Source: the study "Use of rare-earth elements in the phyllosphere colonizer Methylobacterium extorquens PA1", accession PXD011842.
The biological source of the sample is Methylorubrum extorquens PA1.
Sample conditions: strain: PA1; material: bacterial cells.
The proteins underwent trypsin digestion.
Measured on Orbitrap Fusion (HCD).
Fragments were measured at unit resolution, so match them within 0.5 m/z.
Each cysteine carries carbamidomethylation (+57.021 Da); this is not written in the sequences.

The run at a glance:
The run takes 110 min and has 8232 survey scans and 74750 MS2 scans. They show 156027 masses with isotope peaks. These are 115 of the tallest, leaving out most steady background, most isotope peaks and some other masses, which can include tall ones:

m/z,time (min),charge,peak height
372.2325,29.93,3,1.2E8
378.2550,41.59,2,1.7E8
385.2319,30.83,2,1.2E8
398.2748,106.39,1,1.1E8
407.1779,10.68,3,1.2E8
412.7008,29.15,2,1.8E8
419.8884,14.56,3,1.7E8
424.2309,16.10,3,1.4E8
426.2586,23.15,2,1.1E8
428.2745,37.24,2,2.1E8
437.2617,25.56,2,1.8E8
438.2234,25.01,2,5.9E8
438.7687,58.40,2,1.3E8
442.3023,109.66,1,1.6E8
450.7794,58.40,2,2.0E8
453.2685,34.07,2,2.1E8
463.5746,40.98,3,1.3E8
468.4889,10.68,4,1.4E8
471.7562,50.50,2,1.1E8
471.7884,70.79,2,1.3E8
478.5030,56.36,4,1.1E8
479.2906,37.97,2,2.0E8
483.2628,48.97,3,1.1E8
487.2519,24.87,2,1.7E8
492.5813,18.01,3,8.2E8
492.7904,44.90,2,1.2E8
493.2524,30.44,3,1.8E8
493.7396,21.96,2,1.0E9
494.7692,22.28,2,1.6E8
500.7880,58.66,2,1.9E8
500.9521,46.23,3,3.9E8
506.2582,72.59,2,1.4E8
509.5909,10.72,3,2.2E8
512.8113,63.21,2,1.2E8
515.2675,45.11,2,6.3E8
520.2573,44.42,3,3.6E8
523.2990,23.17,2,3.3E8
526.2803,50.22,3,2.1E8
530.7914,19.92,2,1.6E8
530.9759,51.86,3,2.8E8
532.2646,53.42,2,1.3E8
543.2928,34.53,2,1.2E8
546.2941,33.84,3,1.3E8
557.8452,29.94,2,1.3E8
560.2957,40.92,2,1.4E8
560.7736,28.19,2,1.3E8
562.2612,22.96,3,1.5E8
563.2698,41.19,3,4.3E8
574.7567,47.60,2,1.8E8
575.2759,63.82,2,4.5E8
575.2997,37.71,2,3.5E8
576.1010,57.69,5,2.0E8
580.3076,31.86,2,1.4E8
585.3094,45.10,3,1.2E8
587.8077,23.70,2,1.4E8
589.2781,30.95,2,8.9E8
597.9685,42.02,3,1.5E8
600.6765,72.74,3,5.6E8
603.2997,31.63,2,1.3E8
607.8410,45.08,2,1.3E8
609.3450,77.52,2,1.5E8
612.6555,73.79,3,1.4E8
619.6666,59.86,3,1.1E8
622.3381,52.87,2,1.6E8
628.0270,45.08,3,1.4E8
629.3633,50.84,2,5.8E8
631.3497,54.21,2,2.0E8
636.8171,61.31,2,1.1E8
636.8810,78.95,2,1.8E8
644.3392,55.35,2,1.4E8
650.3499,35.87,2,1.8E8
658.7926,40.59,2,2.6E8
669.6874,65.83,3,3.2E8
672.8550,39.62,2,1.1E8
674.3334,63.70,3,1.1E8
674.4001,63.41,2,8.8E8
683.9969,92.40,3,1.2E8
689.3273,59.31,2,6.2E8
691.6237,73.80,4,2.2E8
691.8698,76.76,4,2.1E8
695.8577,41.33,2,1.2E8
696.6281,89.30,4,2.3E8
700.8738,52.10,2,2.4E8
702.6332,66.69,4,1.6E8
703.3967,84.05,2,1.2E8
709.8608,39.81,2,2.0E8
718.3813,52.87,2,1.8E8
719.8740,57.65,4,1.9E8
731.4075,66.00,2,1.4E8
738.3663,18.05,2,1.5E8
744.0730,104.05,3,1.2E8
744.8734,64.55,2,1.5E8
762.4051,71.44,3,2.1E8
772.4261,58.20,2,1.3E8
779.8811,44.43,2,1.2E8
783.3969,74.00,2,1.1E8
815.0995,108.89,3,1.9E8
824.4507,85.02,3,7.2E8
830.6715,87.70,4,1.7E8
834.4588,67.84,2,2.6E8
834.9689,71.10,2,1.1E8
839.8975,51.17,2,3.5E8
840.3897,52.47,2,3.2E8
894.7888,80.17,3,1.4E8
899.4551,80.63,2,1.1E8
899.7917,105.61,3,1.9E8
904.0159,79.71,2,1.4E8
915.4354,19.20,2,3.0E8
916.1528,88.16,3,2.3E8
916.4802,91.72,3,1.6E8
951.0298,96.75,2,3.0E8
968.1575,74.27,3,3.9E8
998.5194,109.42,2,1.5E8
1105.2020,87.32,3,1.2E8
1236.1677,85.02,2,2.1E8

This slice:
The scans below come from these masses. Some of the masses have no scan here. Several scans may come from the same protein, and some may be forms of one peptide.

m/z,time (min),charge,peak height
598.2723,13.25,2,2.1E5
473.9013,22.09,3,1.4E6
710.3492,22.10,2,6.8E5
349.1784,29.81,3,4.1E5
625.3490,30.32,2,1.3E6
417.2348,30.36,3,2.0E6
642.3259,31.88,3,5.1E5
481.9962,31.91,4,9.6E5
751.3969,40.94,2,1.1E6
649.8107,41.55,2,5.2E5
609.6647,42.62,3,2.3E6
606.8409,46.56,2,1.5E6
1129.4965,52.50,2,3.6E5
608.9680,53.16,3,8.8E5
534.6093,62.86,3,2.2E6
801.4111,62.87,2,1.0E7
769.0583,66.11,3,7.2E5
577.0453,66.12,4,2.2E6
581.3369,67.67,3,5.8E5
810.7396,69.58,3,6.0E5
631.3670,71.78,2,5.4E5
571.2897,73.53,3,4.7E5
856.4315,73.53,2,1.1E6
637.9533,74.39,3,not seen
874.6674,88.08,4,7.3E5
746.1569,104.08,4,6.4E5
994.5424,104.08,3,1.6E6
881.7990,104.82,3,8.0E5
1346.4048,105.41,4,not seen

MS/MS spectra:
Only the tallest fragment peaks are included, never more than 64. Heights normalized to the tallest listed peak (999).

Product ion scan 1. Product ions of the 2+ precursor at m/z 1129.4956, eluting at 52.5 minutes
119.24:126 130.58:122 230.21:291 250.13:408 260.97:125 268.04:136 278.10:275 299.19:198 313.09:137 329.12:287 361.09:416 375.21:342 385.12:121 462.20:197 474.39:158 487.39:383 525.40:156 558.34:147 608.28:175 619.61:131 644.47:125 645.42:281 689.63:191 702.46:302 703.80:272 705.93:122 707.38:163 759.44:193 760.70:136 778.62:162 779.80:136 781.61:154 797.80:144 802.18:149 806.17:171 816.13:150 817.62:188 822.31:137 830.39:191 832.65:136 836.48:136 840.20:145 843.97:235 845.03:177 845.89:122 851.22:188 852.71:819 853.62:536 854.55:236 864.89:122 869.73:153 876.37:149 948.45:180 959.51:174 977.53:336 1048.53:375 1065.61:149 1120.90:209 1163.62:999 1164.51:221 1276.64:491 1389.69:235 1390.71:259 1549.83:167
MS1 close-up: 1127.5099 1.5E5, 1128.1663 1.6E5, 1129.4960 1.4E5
Peak labels: {"y3 +GPR": 329.12, "y5 +GT": 487.39, "y6 +A": 558.34, "y11": 1048.53, "y12 +D": 1163.62, "y13 +I": 1276.64, "y14 +L": 1389.69, "y15 +C": 1549.83, "y17^2 +TT": 876.37, "b2 +NY": 278.10, "b5 +TQT": 608.28, "b2-NH3": 260.97, "b3-H2O": 361.09, "a2": 250.13, "precursor-H2O^2": 1120.90, "y12 M+1": 1164.51}
Best match: NYTQTTCLIDSCDGAAGTGPR (0.99)
Source protein: Outer membrane protein beta-barrel domain-containing protein (TK0001_0351, A0A2N9AHY4, Methylorubrum extorquens)

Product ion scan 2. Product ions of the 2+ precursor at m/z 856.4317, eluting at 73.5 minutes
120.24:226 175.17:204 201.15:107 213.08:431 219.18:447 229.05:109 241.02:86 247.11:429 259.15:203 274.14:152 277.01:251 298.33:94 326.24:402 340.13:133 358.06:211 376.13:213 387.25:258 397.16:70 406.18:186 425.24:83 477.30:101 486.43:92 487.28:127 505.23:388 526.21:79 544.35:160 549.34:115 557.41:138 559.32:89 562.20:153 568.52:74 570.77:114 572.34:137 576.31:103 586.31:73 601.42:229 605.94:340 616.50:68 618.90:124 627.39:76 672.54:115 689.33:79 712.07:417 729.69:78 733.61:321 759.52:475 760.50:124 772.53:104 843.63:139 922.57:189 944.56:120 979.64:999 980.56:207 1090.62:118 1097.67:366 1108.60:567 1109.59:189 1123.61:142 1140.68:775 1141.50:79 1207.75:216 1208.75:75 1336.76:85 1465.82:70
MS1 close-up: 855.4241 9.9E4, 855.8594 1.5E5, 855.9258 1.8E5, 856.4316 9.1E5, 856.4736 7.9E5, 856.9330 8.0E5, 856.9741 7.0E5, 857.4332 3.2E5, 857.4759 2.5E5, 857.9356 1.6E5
Peak labels: {"y1 +R": 175.17, "y2 +V": 274.14, "y3 +L": 387.25, "y4 +V": 486.43, "y5 +A": 557.41, "y6 +D": 672.54, "y7 +S": 759.52, "y8 +Y": 922.57, "y9 +G": 979.64, "y10 +E": 1108.60, "y11 +V": 1207.75, "y12 +E": 1336.76, "y13 +E": 1465.82, "b2 +VF": 247.11, "b3 +E": 376.13, "b4 +E": 505.23, "y10-H2O": 1090.62, "b2-H2O": 229.05, "b3-H2O": 358.06, "b4-H2O": 487.28, "b5-H2O": 586.31, "b7-H2O": 772.53, "a2": 219.18, "a4": 477.30, "a5": 576.31, "y13^2 or b6": 733.61, "F immonium": 120.24, "y7 M+1": 760.50, "y9 M+1": 980.56, "y10 M+1": 1109.59}
Best match: VFEEVEGYSDAVLVR (0.99)
Source protein: GTP cyclohydrolase 1 (folE, Q84FV8, Methylorubrum extorquens)

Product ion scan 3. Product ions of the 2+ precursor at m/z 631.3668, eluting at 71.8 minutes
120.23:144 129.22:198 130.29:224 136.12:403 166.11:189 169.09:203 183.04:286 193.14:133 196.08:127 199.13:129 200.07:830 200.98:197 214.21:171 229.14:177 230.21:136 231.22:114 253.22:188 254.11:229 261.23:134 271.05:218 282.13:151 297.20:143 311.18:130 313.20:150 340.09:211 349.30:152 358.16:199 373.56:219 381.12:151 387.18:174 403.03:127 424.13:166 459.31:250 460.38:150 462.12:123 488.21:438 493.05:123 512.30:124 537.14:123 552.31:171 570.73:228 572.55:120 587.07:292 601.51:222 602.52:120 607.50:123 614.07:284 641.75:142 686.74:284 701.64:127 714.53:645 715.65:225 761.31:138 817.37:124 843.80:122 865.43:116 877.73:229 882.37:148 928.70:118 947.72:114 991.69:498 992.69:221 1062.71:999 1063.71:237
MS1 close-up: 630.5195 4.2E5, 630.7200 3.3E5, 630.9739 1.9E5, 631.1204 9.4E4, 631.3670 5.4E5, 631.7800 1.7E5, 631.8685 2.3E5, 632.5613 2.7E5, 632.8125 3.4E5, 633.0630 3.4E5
Peak labels: {"y3 +VLR": 387.18, "y4 +T": 488.21, "y5 +L": 601.51, "y6 +L": 714.53, "y7 +Y": 877.73, "y8 +N": 991.69, "y9 +A": 1062.71, "b2 +AQ": 200.07, "b3 +A": 271.05, "b2-NH3": 183.04, "b3-H2O": 253.22, "b3-NH3": 254.11, "Y immonium": 136.12, "y6 M+1": 715.65, "y8 M+1": 992.69, "y9 M+1": 1063.71}
Best match: AQANYLLTVLR (0.99)
Source protein: Ribosomal RNA small subunit methyltransferase E (KEC54_04495, A0AAX3WJ21, Methylorubrum extorquens)

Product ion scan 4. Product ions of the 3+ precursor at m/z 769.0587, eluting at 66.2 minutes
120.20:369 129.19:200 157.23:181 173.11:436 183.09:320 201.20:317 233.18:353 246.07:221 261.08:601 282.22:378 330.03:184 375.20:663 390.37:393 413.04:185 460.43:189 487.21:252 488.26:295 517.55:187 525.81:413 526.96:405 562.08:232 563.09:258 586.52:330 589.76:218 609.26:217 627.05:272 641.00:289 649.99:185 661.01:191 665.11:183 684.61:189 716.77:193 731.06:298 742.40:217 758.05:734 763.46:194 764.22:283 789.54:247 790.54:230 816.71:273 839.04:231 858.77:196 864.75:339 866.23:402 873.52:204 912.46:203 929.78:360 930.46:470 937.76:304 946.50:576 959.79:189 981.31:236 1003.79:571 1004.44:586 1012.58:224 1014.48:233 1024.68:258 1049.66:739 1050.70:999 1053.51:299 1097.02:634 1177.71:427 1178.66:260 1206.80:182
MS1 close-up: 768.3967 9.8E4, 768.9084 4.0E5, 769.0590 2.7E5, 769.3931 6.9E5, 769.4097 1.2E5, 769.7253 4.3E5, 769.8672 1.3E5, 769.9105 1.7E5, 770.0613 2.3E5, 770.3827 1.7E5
Peak labels: {"y4": 390.37, "y5 +P": 487.21, "y6 +V": 586.52, "y7 +R": 742.40, "y11^2": 627.05, "y12^2 +D": 684.61, "y13^2 +F": 758.05, "y15^2 +NV": 864.75, "y17^2 +FM": 1003.79, "y19^2 +SV": 1097.02, "b2 +IS": 201.20, "y1-H2O": 129.19, "a2": 173.11, "b9 or y18^2": 1053.51, "F immonium": 120.20}
Best match: ISVFMNVFDCHVNRVPVSGK (0.99)
Source protein: Phosphatidylserine decarboxylase proenzyme (psd, B7KVN4, Methylorubrum extorquens)

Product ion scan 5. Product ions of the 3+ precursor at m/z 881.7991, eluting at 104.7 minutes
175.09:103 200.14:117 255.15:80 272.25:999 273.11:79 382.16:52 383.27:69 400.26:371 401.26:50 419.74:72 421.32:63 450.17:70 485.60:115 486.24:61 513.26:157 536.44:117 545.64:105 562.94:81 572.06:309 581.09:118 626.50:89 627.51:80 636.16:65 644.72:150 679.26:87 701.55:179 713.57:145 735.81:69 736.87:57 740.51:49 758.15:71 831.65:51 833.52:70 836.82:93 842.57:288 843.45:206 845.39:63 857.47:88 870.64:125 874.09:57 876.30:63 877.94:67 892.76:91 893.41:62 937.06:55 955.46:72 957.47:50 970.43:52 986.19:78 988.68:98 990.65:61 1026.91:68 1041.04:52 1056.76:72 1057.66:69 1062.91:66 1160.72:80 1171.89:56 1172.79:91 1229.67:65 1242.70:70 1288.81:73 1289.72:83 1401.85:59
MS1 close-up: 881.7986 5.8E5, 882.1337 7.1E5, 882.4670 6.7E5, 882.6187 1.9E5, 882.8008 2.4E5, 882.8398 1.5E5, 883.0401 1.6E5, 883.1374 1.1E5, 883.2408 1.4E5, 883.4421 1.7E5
Peak labels: {"y1 +R": 175.09, "y2 +P": 272.25, "y3 +Q": 400.26, "y4 +L": 513.26, "y5 +I": 626.50, "y6 +S": 713.57, "y7 +E": 842.57, "y8 +I": 955.46, "y9 +T": 1056.76, "y10 +D": 1171.89, "y11 +A": 1242.70, "b7": 857.47, "b8 +M": 988.68, "b9^2 +T": 545.64, "b10 +A": 1160.72, "b10^2": 581.09, "b11 +Q": 1288.81, "b11^2": 644.72, "b12 +I": 1401.85, "b12^2": 701.55, "y2-NH3": 255.15, "y3-NH3": 383.27, "b10-H2O^2": 572.06, "b16-H2O^2": 892.76, "y3 M+1": 401.26}
Best match: RLQTQETMTAQIADTIESILQPR (0.99)
Source protein: GTP cyclohydrolase 1 (folE, Q84FV8, Methylorubrum extorquens)

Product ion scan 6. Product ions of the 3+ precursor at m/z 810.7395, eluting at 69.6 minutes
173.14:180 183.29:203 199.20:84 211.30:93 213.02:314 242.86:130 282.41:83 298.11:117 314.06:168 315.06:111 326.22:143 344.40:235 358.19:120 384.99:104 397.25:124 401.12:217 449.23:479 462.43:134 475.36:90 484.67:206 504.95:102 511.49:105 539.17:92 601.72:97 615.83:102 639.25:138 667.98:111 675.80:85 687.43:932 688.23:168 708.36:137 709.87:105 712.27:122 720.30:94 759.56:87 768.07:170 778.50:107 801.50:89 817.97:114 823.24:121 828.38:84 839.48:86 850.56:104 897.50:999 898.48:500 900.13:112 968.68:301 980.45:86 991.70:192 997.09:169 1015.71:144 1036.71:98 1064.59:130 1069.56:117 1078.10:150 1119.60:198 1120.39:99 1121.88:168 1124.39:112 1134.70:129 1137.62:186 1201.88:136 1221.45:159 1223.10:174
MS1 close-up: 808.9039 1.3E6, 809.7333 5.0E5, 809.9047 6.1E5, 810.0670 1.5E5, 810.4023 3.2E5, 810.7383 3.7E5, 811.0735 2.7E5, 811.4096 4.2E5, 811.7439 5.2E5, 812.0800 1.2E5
Peak labels: nothing assigned
Best match: unassigned

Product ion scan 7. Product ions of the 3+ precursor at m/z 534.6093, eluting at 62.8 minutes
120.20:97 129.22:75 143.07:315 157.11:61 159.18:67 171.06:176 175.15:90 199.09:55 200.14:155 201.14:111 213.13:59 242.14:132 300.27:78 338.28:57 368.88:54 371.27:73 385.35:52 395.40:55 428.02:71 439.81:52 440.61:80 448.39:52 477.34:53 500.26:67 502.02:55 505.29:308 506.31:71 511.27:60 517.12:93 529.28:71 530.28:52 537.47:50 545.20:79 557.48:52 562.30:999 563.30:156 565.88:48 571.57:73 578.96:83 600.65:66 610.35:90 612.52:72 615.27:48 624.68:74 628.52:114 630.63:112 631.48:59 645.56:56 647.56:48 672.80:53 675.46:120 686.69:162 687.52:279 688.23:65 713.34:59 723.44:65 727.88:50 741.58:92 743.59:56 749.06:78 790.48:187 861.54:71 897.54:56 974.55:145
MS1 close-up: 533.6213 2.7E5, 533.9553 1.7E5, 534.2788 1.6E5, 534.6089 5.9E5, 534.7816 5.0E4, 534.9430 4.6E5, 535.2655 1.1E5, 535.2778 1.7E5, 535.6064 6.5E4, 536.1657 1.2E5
Peak labels: {"y1 +R": 175.15, "y4 +GSE": 448.39, "y5 +G": 505.29, "y6 +G": 562.30, "y7 +L": 675.46, "y8 +D": 790.48, "y9 +A": 861.54, "y10 +L": 974.55, "y11^2 +V": 537.47, "b2 +AV": 171.06, "b3 +A": 242.14, "b6 +GET": 529.28, "b7 +V": 628.52, "b8 +L": 741.58, "b8^2": 371.27, "y12-H2O^2": 578.96, "b6-H2O": 511.27, "b7-H2O": 610.35, "a2": 143.07, "y5 M+1": 506.31, "y6 M+1": 563.30}
Best match: AVAGETVLADLGGGSER (0.99)
Source protein: Phosphatidylserine decarboxylase proenzyme (psd, B7KVN4, Methylorubrum extorquens)

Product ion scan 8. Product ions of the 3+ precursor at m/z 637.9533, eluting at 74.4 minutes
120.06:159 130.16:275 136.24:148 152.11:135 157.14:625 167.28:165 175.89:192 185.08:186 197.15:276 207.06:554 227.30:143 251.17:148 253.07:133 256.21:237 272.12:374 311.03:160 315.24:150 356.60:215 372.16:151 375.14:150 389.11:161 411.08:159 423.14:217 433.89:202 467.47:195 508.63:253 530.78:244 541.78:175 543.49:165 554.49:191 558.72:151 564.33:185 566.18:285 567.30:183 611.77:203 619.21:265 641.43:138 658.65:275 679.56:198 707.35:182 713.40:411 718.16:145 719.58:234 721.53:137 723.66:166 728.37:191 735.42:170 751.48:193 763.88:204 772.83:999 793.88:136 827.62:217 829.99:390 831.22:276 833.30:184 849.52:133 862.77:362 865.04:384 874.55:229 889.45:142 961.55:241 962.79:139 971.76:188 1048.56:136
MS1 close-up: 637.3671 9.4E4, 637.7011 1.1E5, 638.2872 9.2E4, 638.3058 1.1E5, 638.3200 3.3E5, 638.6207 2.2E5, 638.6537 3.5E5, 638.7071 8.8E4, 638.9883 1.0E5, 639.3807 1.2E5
Peak labels: nothing assigned
Best match: unknown

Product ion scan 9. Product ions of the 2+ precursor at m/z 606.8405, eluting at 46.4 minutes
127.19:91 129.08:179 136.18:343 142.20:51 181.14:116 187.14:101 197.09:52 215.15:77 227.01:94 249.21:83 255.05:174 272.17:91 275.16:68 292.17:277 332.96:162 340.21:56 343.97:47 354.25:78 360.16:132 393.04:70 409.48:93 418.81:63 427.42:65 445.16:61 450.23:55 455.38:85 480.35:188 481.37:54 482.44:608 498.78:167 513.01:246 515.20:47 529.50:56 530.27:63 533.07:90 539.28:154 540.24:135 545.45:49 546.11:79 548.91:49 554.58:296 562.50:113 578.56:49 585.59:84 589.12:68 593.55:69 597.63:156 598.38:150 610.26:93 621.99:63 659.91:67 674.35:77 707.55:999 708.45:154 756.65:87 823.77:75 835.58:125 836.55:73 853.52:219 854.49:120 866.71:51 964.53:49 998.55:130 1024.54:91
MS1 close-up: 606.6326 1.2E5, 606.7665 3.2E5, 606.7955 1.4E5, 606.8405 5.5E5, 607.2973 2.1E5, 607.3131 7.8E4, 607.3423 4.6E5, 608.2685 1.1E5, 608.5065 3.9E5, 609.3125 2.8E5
Peak labels: {"y2 +PR": 272.17, "y4 +PL": 482.44, "y5 +G": 539.28, "y7 +PA": 707.55, "y7^2": 354.25, "y8 +Q": 835.58, "y9 +Y": 998.55, "b2 +LT": 215.15, "b6": 674.35, "b2-H2O": 197.09, "a2": 187.14, "Y immonium": 136.18, "y7 M+1": 708.45, "y8 M+1": 836.55}
Best match: LTYQPAGPLPR (0.99)
Source protein: AMP nucleosidase (amn, A0A2N9AXZ8, Methylorubrum extorquens)

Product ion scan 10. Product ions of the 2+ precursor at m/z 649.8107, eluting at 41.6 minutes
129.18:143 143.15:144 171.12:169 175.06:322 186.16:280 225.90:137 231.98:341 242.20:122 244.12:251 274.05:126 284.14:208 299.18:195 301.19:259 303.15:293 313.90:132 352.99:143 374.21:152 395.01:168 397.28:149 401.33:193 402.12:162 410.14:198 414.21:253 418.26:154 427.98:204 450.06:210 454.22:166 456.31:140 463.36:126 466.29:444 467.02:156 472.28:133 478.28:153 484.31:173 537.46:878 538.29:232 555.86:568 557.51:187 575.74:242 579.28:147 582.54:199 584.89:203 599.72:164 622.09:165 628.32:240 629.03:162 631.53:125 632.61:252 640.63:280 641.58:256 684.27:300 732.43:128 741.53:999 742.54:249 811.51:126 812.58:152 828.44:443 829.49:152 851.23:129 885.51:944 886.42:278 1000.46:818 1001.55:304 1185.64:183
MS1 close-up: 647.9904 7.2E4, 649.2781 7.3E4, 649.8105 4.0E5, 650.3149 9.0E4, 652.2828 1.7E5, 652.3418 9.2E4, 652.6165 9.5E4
Peak labels: {"y1 +R": 175.06, "y2 +G": 231.98, "y3 +A": 303.15, "y4 +Y": 466.29, "y5 +A": 537.46, "y6 +F": 684.27, "y7 +G": 741.53, "y8 +S": 828.44, "y9 +G": 885.51, "y10 +D": 1000.46, "y12 +GQ": 1185.64, "b2 +LG": 171.12, "b3 +Q": 299.18, "b4 +D": 414.21, "y11-H2O^2": 555.86, "b4-NH3": 397.28, "b5-NH3": 454.22, "a2": 143.15, "y5 M+1": 538.29, "y7 M+1": 742.54, "y8 M+1": 829.49, "y9 M+1": 886.42, "y10 M+1": 1001.55}
Best match: LGQDGSGFAYAGR (0.99)
Source protein: DUF898 domain-containing protein (TK0001_3916, A0A2N9AT80, Methylorubrum extorquens)

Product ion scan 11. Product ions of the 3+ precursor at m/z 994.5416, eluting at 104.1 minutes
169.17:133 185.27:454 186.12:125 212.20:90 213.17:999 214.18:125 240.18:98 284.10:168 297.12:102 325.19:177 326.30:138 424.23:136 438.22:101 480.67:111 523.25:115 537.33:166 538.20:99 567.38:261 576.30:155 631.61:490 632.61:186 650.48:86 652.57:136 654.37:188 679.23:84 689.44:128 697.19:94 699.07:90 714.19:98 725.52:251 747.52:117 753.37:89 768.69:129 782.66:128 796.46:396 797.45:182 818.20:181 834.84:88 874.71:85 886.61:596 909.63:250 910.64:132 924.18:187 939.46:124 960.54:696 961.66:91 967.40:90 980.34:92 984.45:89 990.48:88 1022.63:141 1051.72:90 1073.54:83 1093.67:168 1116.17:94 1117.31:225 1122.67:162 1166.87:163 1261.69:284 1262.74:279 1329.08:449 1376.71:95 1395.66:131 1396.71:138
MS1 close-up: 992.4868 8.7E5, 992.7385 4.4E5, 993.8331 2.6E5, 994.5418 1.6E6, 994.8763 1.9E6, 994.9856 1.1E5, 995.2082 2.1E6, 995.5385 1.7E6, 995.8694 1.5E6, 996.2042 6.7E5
Peak labels: {"y4": 567.38, "y5 +S": 654.37, "y6 +A": 725.52, "y7 +A": 796.46, "y9 +LI": 1022.63, "y10 +A": 1093.67, "y12 +PA": 1261.69, "y12^2": 631.61, "y22^2": 1117.31, "y23^2 +V": 1166.87, "y27^2": 1329.08, "y27^3": 886.61, "y28^3 +L": 924.18, "b2 +LV": 213.17, "b6": 537.33, "b7 +I": 650.48, "a2": 185.27, "y2 or y4^2": 284.10, "y8 or b19^2": 909.63, "y7 M+1": 797.45, "y12 M+1": 1262.74}
Best match: LVLPGGIVVEQAEAASADPAALIAASPWHK (0.99)
Source protein: AMP nucleosidase (amn, A0A2N9AXZ8, Methylorubrum extorquens)

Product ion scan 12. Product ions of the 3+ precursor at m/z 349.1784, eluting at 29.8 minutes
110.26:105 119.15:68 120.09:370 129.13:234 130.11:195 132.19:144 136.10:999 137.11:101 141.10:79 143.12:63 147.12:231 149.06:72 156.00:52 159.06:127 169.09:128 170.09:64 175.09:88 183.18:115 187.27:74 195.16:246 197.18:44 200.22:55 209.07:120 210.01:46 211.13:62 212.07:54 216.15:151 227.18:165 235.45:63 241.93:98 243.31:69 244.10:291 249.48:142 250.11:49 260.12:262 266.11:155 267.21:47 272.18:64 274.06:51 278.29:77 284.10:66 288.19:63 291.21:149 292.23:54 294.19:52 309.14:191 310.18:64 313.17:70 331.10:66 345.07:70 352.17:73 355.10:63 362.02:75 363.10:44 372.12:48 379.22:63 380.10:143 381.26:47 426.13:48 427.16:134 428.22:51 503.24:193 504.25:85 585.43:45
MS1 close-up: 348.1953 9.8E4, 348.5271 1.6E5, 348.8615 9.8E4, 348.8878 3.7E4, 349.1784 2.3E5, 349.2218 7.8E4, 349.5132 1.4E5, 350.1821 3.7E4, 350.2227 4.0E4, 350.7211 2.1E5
Peak labels: {"y1 +K": 147.12, "y2 +L": 260.12, "y4 +GW": 503.24, "b2 +GH": 195.16, "b3 +N": 309.14, "b4 +A": 380.10, "y1-H2O": 129.13, "Y immonium": 136.10, "W immonium": 159.06, "b4 M+1": 381.26, "y4 M+1": 504.25}
Best match: GHNAYGWLK (0.98)
Source protein: Peptide chain release factor 2 (prfB, A0AAX3W9U9, Methylorubrum extorquens)

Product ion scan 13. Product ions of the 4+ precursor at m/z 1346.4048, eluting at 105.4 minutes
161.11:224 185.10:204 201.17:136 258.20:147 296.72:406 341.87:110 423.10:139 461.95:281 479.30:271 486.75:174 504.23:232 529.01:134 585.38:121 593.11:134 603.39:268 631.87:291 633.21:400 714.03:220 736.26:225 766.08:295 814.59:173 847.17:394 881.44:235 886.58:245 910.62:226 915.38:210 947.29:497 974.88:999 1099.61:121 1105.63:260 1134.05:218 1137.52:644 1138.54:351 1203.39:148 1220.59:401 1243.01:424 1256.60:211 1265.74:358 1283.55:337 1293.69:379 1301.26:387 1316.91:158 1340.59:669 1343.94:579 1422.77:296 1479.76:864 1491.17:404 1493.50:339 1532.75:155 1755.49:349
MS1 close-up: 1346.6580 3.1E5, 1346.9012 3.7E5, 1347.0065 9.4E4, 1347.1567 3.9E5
Peak labels: nothing assigned
Best match: not identified

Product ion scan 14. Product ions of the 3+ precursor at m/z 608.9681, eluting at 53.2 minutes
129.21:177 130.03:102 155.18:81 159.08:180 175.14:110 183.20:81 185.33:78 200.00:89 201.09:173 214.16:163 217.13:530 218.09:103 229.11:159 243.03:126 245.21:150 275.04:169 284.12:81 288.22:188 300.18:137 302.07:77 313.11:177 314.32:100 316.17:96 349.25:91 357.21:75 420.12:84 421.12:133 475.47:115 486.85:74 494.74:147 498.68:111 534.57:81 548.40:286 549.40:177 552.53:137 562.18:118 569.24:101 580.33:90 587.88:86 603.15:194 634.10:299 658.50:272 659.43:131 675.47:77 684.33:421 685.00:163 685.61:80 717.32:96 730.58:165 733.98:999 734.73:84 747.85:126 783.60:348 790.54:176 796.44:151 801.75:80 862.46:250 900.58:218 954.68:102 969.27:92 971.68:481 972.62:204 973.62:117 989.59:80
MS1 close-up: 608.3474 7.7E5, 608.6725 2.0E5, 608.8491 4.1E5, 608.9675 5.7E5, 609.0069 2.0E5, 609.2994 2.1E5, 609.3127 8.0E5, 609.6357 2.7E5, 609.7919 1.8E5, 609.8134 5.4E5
Peak labels: {"y1 +R": 175.14, "y2 +L": 288.22, "y4^2 +WE": 302.07, "y5 +N": 717.32, "y7^2 +DR": 494.74, "y8^2 +D": 552.53, "y9^2 +Y": 634.10, "y10^2 +T": 684.33, "y11^2 +V": 733.98, "y12^2 +V": 783.60, "y14^2 +GT": 862.46, "y10-H2O^2": 675.47}
Best match: TGTVVTYDDRNWELR (0.99)
Source protein: AMP nucleosidase (amn, A0A2N9AXZ8, Methylorubrum extorquens)

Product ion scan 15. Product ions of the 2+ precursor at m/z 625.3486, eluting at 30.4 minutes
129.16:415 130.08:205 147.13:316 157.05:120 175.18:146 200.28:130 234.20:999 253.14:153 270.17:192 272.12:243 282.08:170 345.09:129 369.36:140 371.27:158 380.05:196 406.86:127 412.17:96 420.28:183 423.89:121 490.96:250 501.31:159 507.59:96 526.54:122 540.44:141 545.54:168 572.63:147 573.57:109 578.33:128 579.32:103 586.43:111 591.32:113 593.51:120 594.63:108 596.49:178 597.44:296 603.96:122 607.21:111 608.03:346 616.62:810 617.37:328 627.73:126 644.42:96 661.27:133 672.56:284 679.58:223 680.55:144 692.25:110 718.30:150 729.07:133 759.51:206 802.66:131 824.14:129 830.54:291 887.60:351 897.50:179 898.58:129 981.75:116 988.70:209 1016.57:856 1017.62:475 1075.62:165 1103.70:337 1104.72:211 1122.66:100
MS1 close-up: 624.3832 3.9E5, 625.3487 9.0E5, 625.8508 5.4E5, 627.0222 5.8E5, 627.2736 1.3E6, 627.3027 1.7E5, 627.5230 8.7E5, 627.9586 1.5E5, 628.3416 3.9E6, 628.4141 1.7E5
Peak labels: {"y1 +K": 147.13, "y2 +S": 234.20, "y4 +GE": 420.28, "y6 +SA": 578.33, "y10^2": 490.96, "b2 +RI": 270.17, "b3 +V": 369.36, "b6 +GFV": 672.56, "b7 +S": 759.51, "b8 +A": 830.54, "b9 +G": 887.60, "b10 +E": 1016.57, "b11 +S": 1103.70, "b2-NH3": 253.14, "a1 or y1-H2O": 129.16, "y11-H2O or a11": 1075.62, "precursor-H2O^2": 616.62, "b10 M+1": 1017.62, "b11 M+1": 1104.72}
Best match: RIVGFVSAGESK (0.99)
Source protein: Phosphatidylserine decarboxylase proenzyme (psd, B7KVN4, Methylorubrum extorquens)

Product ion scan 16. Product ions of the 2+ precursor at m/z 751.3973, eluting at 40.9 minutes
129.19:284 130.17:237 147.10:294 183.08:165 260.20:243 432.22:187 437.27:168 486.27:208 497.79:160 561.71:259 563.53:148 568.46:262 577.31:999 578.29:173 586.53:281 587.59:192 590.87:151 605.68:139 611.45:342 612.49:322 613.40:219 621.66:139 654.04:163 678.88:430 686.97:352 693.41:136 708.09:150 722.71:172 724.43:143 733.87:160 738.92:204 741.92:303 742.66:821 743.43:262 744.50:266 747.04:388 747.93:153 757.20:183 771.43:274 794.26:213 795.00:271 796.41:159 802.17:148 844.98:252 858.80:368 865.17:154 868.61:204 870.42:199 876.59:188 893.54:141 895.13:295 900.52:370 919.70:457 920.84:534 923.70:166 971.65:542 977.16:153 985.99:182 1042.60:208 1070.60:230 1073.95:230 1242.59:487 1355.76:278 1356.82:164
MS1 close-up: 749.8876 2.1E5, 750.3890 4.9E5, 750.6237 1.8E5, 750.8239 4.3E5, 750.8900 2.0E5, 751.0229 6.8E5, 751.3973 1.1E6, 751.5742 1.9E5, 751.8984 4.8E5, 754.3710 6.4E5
Peak labels: {"y1 +K": 147.10, "y2 +I": 260.20, "y4 +TA": 432.22, "y12^2": 686.97, "b6": 771.43, "b7 +E": 900.52, "b8 +A": 971.65, "b9 +V": 1070.60, "b10^2 +T": 586.53, "b11 +A": 1242.59, "b12 +I": 1355.76, "y1-H2O": 129.19, "precursor-H2O^2": 742.66, "b12 M+1": 1356.82}
Best match: ERQELDEAVTAIK (0.99)
Source protein: Peptide chain release factor 2 (prfB, A0AAX3W9U9, Methylorubrum extorquens)

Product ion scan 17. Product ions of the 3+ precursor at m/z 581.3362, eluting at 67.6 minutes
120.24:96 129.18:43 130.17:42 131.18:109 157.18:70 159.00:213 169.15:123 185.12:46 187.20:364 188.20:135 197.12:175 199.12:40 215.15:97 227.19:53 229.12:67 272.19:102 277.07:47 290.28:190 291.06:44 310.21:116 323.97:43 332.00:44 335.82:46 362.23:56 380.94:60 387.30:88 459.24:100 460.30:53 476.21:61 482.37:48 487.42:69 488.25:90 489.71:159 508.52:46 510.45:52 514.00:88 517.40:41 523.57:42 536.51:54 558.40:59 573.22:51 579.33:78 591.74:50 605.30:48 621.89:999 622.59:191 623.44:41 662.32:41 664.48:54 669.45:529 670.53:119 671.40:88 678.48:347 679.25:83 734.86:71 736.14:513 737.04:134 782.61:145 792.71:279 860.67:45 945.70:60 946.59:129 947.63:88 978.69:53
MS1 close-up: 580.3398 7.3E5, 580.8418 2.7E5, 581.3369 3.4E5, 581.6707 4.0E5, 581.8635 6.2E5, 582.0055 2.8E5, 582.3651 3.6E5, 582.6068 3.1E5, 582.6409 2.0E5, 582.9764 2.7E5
Peak labels: {"y5^2": 290.28, "y8 +PAL": 860.67, "y11^2 +PER": 621.89, "y12^2 +I": 678.48, "y14^2 +LD": 792.71, "b2 +SA": 159.00, "b4 +LD": 387.30, "y1-H2O": 157.18, "y12-H2O^2": 669.45, "a2": 131.18, "y2 or b3": 272.19, "y13^2 or b14^2": 736.14}
Best match: SALDIPERPALPPIPR (0.99)
Source protein: Tryptophan-rich sensory protein (KEC54_15990, A0AAX3WAY0, Methylorubrum extorquens)

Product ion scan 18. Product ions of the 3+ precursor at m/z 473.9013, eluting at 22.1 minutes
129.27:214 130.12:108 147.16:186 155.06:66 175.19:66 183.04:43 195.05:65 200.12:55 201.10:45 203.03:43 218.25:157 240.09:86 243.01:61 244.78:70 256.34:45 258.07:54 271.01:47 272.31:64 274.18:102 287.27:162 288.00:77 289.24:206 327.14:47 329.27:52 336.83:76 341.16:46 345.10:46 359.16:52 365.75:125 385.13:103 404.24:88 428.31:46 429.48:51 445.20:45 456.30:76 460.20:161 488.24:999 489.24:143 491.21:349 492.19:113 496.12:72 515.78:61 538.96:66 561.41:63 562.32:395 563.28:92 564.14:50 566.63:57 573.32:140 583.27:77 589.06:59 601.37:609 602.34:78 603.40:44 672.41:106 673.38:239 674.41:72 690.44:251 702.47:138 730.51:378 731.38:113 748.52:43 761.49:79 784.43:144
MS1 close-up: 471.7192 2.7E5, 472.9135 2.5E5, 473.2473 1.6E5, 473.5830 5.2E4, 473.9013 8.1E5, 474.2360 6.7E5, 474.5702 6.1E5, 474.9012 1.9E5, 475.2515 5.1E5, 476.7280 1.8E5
Peak labels: {"y1 +K": 147.16, "y2 +A": 218.25, "y3 +A": 289.24, "y4 +D": 404.24, "y5 +S": 491.21, "y6 +A": 562.32, "y7 +Q": 690.44, "b3 +MRA": 359.16, "b4 +E": 488.24, "b5 +I": 601.37, "b6 +E": 730.51, "b6^2": 365.75, "y7-H2O": 672.41, "y7-NH3": 673.38, "a5": 573.32, "b4 M+1": 489.24, "y5 M+1": 492.19, "y6 M+1": 563.28, "b5 M+1": 602.34, "y7-NH3 M+1": 674.41, "b6 M+1": 731.38}
Best match: MRAEIEQASDAAK (0.99)
Source protein: Peptide chain release factor 2 (prfB, A0AAX3W9U9, Methylorubrum extorquens)

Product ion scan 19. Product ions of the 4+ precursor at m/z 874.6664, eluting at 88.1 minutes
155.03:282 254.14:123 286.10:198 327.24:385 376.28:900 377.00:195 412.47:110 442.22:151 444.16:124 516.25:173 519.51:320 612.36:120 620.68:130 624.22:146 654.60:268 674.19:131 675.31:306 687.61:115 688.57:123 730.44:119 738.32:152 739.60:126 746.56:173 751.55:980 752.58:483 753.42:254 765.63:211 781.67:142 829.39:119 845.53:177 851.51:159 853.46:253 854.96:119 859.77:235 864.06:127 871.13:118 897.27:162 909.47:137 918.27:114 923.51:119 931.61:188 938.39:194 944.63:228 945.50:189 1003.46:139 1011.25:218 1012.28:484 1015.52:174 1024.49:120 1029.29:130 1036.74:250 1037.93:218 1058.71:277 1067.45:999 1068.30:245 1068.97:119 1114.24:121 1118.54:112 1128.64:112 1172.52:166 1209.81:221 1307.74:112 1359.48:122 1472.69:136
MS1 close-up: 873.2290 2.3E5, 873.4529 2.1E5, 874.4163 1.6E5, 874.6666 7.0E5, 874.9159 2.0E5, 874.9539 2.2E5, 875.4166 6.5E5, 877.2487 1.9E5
Peak labels: {"y4": 444.16, "y6 +PL": 654.60, "y7 +P": 751.55, "y7^2": 376.28, "y10 +PGM": 1036.74, "y14^2": 739.60, "y19^2": 1003.46, "b18^2": 1067.45, "b20^2 +PN": 1172.52, "y3-H2O": 327.24, "b12-H2O": 1472.69, "y7 M+1": 752.58}
Best match: GDFTQSWYDHPRDDAILDPNDPGMPPLVGLR picked at isotope +1 (0.65) / GDFTQ(+0.98)SWYDHPRDDAILDPNDPGMPPLVGLR (0.20)
Deamidation and a 13C precursor both add about 1 Da.
Source protein: Outer membrane protein beta-barrel domain-containing protein (TK0001_0351, A0A2N9AHY4, Methylorubrum extorquens)

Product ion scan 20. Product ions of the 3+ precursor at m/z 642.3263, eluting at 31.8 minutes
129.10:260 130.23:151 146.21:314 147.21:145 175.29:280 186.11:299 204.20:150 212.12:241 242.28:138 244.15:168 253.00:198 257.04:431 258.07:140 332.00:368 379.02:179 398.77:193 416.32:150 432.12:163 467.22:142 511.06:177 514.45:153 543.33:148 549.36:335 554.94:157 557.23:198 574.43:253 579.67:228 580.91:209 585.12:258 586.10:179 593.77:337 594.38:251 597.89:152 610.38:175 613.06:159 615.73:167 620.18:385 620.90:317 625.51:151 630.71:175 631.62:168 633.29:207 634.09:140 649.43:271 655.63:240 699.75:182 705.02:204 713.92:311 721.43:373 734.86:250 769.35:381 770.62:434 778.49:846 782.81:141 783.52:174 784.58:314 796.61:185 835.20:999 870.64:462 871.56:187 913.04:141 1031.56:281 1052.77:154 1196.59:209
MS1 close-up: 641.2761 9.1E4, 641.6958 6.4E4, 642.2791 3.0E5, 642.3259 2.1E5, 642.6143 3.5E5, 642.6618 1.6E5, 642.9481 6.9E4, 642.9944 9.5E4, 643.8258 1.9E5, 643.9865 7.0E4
Peak labels: {"y1 +R": 175.29, "y3 +QI": 416.32, "y5 +GH": 610.38, "y6 +W": 796.61, "y6^2": 398.77, "y12^2": 699.75, "y13^2 +A": 734.86, "y14^2 +A": 770.62, "y15^2 +E": 835.20, "y16^2 +A": 870.64, "b2 +AN": 186.11, "b3 +A": 257.04, "y6-H2O": 778.49, "b13-H2O^2": 649.43}
Best match: ANAEAASKTDIGWGHQIR (0.99)
Source protein: Peptide chain release factor 2 (prfB, A0AAX3W9U9, Methylorubrum extorquens)

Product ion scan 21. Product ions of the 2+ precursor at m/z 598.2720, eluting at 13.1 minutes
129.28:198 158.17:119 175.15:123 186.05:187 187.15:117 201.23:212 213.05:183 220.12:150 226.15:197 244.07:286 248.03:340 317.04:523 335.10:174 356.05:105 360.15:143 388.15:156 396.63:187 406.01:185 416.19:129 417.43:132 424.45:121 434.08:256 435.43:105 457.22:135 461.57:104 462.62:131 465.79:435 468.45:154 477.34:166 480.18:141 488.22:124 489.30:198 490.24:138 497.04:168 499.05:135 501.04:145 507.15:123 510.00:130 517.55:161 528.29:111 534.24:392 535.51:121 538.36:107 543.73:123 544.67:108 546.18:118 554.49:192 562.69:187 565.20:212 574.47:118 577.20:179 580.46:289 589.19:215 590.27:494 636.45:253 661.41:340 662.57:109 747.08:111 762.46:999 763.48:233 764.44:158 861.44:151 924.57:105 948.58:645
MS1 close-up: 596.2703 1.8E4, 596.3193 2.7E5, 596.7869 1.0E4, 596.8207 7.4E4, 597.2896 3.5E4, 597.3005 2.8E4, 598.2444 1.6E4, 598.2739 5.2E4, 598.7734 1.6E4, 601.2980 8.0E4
Peak labels: {"y1 +R": 175.15, "y4 +DAQ": 489.30, "y5 +T": 590.27, "y6 +A": 661.41, "y7 +T": 762.46, "y8 +V": 861.44, "y9 +S": 948.58, "b2 +SC": 248.03, "b3 +S": 335.10, "b4 +V": 434.08, "y1-NH3": 158.17, "y9-H2O^2": 465.79, "b3-H2O": 317.04, "b4-H2O": 416.19, "a2": 220.12, "y6 M+1": 662.57, "y7 M+1": 763.48}
Best match: SCSVTATDAQR (0.99)
Source protein: Uncharacterized protein (KEC54_16385, A0AAX3W9Q2, Methylorubrum extorquens)

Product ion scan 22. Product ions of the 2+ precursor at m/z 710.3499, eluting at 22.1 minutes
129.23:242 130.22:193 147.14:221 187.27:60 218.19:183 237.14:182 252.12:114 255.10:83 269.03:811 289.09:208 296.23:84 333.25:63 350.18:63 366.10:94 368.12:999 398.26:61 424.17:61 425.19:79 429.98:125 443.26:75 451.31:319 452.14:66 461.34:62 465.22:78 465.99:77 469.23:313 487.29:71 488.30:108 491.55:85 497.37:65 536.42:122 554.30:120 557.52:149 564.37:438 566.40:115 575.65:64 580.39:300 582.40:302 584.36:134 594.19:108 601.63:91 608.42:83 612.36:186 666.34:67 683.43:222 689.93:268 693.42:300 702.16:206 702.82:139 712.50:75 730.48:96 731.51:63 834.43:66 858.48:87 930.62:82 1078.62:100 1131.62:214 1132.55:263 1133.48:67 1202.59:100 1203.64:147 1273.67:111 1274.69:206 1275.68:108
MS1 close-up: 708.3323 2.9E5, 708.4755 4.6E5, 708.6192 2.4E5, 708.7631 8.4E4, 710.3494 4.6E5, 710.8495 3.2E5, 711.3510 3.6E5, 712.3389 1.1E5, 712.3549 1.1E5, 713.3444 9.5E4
Same neutral mass as scan 18, at another charge and at about the same time. Shared peaks include scan 18's b4, b6, y1, y2 and y3.
Peak labels: {"y1 +K": 147.14, "y2 +A": 218.19, "y3 +A": 289.09, "y11": 1132.55, "b4": 488.30, "b6 +IE": 730.48, "b7 +Q": 858.48, "b7^2": 429.98, "b8^2 +A": 465.22, "b10 +SD": 1131.62, "b11 +A": 1202.59, "b12 +A": 1273.67, "y1-H2O": 129.23, "b5-NH3": 584.36, "b6-H2O": 712.50, "y11 M+1": 1133.48}
Best match: MRAEIEQASDAAK (0.99)
Source protein: Peptide chain release factor 2 (prfB, A0AAX3W9U9, Methylorubrum extorquens)

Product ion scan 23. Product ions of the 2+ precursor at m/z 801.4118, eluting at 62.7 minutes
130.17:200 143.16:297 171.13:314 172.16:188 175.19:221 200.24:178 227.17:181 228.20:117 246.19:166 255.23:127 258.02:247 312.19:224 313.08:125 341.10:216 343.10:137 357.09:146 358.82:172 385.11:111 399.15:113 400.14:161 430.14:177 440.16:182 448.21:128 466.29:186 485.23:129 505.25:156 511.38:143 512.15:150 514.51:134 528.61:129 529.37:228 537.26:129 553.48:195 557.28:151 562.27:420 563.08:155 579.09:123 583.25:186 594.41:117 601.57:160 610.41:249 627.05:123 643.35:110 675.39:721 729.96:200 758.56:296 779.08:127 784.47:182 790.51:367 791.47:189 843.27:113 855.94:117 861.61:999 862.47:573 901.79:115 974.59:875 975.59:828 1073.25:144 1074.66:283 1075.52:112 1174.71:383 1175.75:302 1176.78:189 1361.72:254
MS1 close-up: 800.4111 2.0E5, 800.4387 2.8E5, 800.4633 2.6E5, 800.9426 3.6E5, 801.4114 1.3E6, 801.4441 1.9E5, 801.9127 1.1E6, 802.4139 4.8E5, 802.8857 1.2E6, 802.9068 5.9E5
The same neutral mass as scan 7, in a different charge state and at about the same time. The peaks in common include that scan's y1, y4, y5, y6, y7, y8, y9 and y10.
Peak labels: {"y1 +R": 175.19, "y4 +GSE": 448.21, "y5 +G": 505.25, "y6 +G": 562.27, "y7 +L": 675.39, "y8 +D": 790.51, "y9 +A": 861.61, "y10 +L": 974.59, "y12 +TV": 1174.71, "b2 +AV": 171.13, "b6": 529.37, "b6-H2O": 511.38, "b7-H2O": 610.41, "a2": 143.16, "y6 M+1": 563.08, "y8 M+1": 791.47, "y9 M+1": 862.47, "y12 M+1": 1175.75}
Best match: AVAGETVLADLGGGSER (0.99)
Source protein: Phosphatidylserine decarboxylase proenzyme (psd, B7KVN4, Methylorubrum extorquens)

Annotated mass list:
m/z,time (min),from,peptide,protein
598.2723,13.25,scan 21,SCSVTATDAQR,Uncharacterized protein (A0AAX3W9Q2)
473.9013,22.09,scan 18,MRAEIEQASDAAK,prfB
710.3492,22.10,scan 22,MRAEIEQASDAAK,prfB
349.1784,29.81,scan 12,GHNAYGWLK,prfB
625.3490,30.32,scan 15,RIVGFVSAGESK,psd
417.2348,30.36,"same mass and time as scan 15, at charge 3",RIVGFVSAGESK,psd
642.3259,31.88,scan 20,ANAEAASKTDIGWGHQIR,prfB
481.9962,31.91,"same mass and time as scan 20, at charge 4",ANAEAASKTDIGWGHQIR,prfB
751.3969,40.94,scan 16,ERQELDEAVTAIK,prfB
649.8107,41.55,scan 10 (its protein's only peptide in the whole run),LGQDGSGFAYAGR,DUF898 domain-containing protein (A0A2N9AT80) (rests on one peptide)
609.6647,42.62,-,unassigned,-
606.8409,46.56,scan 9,LTYQPAGPLPR,amn
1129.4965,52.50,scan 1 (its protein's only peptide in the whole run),NYTQTTCLIDSCDGAAGTGPR,Outer membrane protein beta-barrel domain-containing protein (A0A2N9AHY4) (rests on one peptide)
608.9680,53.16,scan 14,TGTVVTYDDRNWELR,amn
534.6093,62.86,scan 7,AVAGETVLADLGGGSER,psd
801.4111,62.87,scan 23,AVAGETVLADLGGGSER,psd
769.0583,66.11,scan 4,ISVFMNVFDCHVNRVPVSGK,psd
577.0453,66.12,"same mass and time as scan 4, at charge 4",ISVFMNVFDCHVNRVPVSGK,psd
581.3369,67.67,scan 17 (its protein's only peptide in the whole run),SALDIPERPALPPIPR,Tryptophan-rich sensory protein (A0AAX3WAY0) (rests on one peptide)
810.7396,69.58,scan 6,unassigned,-
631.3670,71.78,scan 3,AQANYLLTVLR,Ribosomal RNA small subunit methyltransferase E (A0AAX3WJ21)
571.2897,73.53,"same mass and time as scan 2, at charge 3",VFEEVEGYSDAVLVR,folE
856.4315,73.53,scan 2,VFEEVEGYSDAVLVR,folE
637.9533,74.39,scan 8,unassigned,-
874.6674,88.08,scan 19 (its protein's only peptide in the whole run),GDFTQSWYDHPRDDAILDPNDPGMPPLVGLR picked at isotope +1 (uncertain),Outer membrane protein beta-barrel domain-containing protein (A0A2N9AHY4) (rests on one peptide)
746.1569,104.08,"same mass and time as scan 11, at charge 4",LVLPGGIVVEQAEAASADPAALIAASPWHK,amn
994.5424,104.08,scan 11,LVLPGGIVVEQAEAASADPAALIAASPWHK,amn
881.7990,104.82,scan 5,RLQTQETMTAQIADTIESILQPR,folE
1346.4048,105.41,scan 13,unassigned,-

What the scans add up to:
- Scans 1 and 19: 2 peptides of Outer membrane protein beta-barrel domain-containing protein (TK0001_0351, A0A2N9AHY4, Methylorubrum extorquens). These scans cover residues 59-89 and 179-199 of its 285 residues.
- Scans 2 and 5: 2 peptides of GTP cyclohydrolase 1 (folE, Q84FV8, Methylorubrum extorquens). These scans cover residues 135-149 and 194-216 of its 269 residues.
- Scans 4, 7, 15 and 23: 3 peptides of Phosphatidylserine decarboxylase proenzyme (psd, B7KVN4, Methylorubrum extorquens). These scans cover residues 99-118, 171-182 and 215-231 of its 236 residues.
- Scans 9, 11 and 14: 3 peptides of AMP nucleosidase (amn, A0A2N9AXZ8, Methylorubrum extorquens). These scans cover residues 62-72, 235-264 and 383-397 of its 495 residues.
- Scans 12, 16, 18, 20 and 22: 4 peptides of Peptide chain release factor 2 (prfB, A0AAX3W9U9, Methylorubrum extorquens). These scans cover residues 1-13, 57-69, 183-191 and 305-322 of its 375 residues.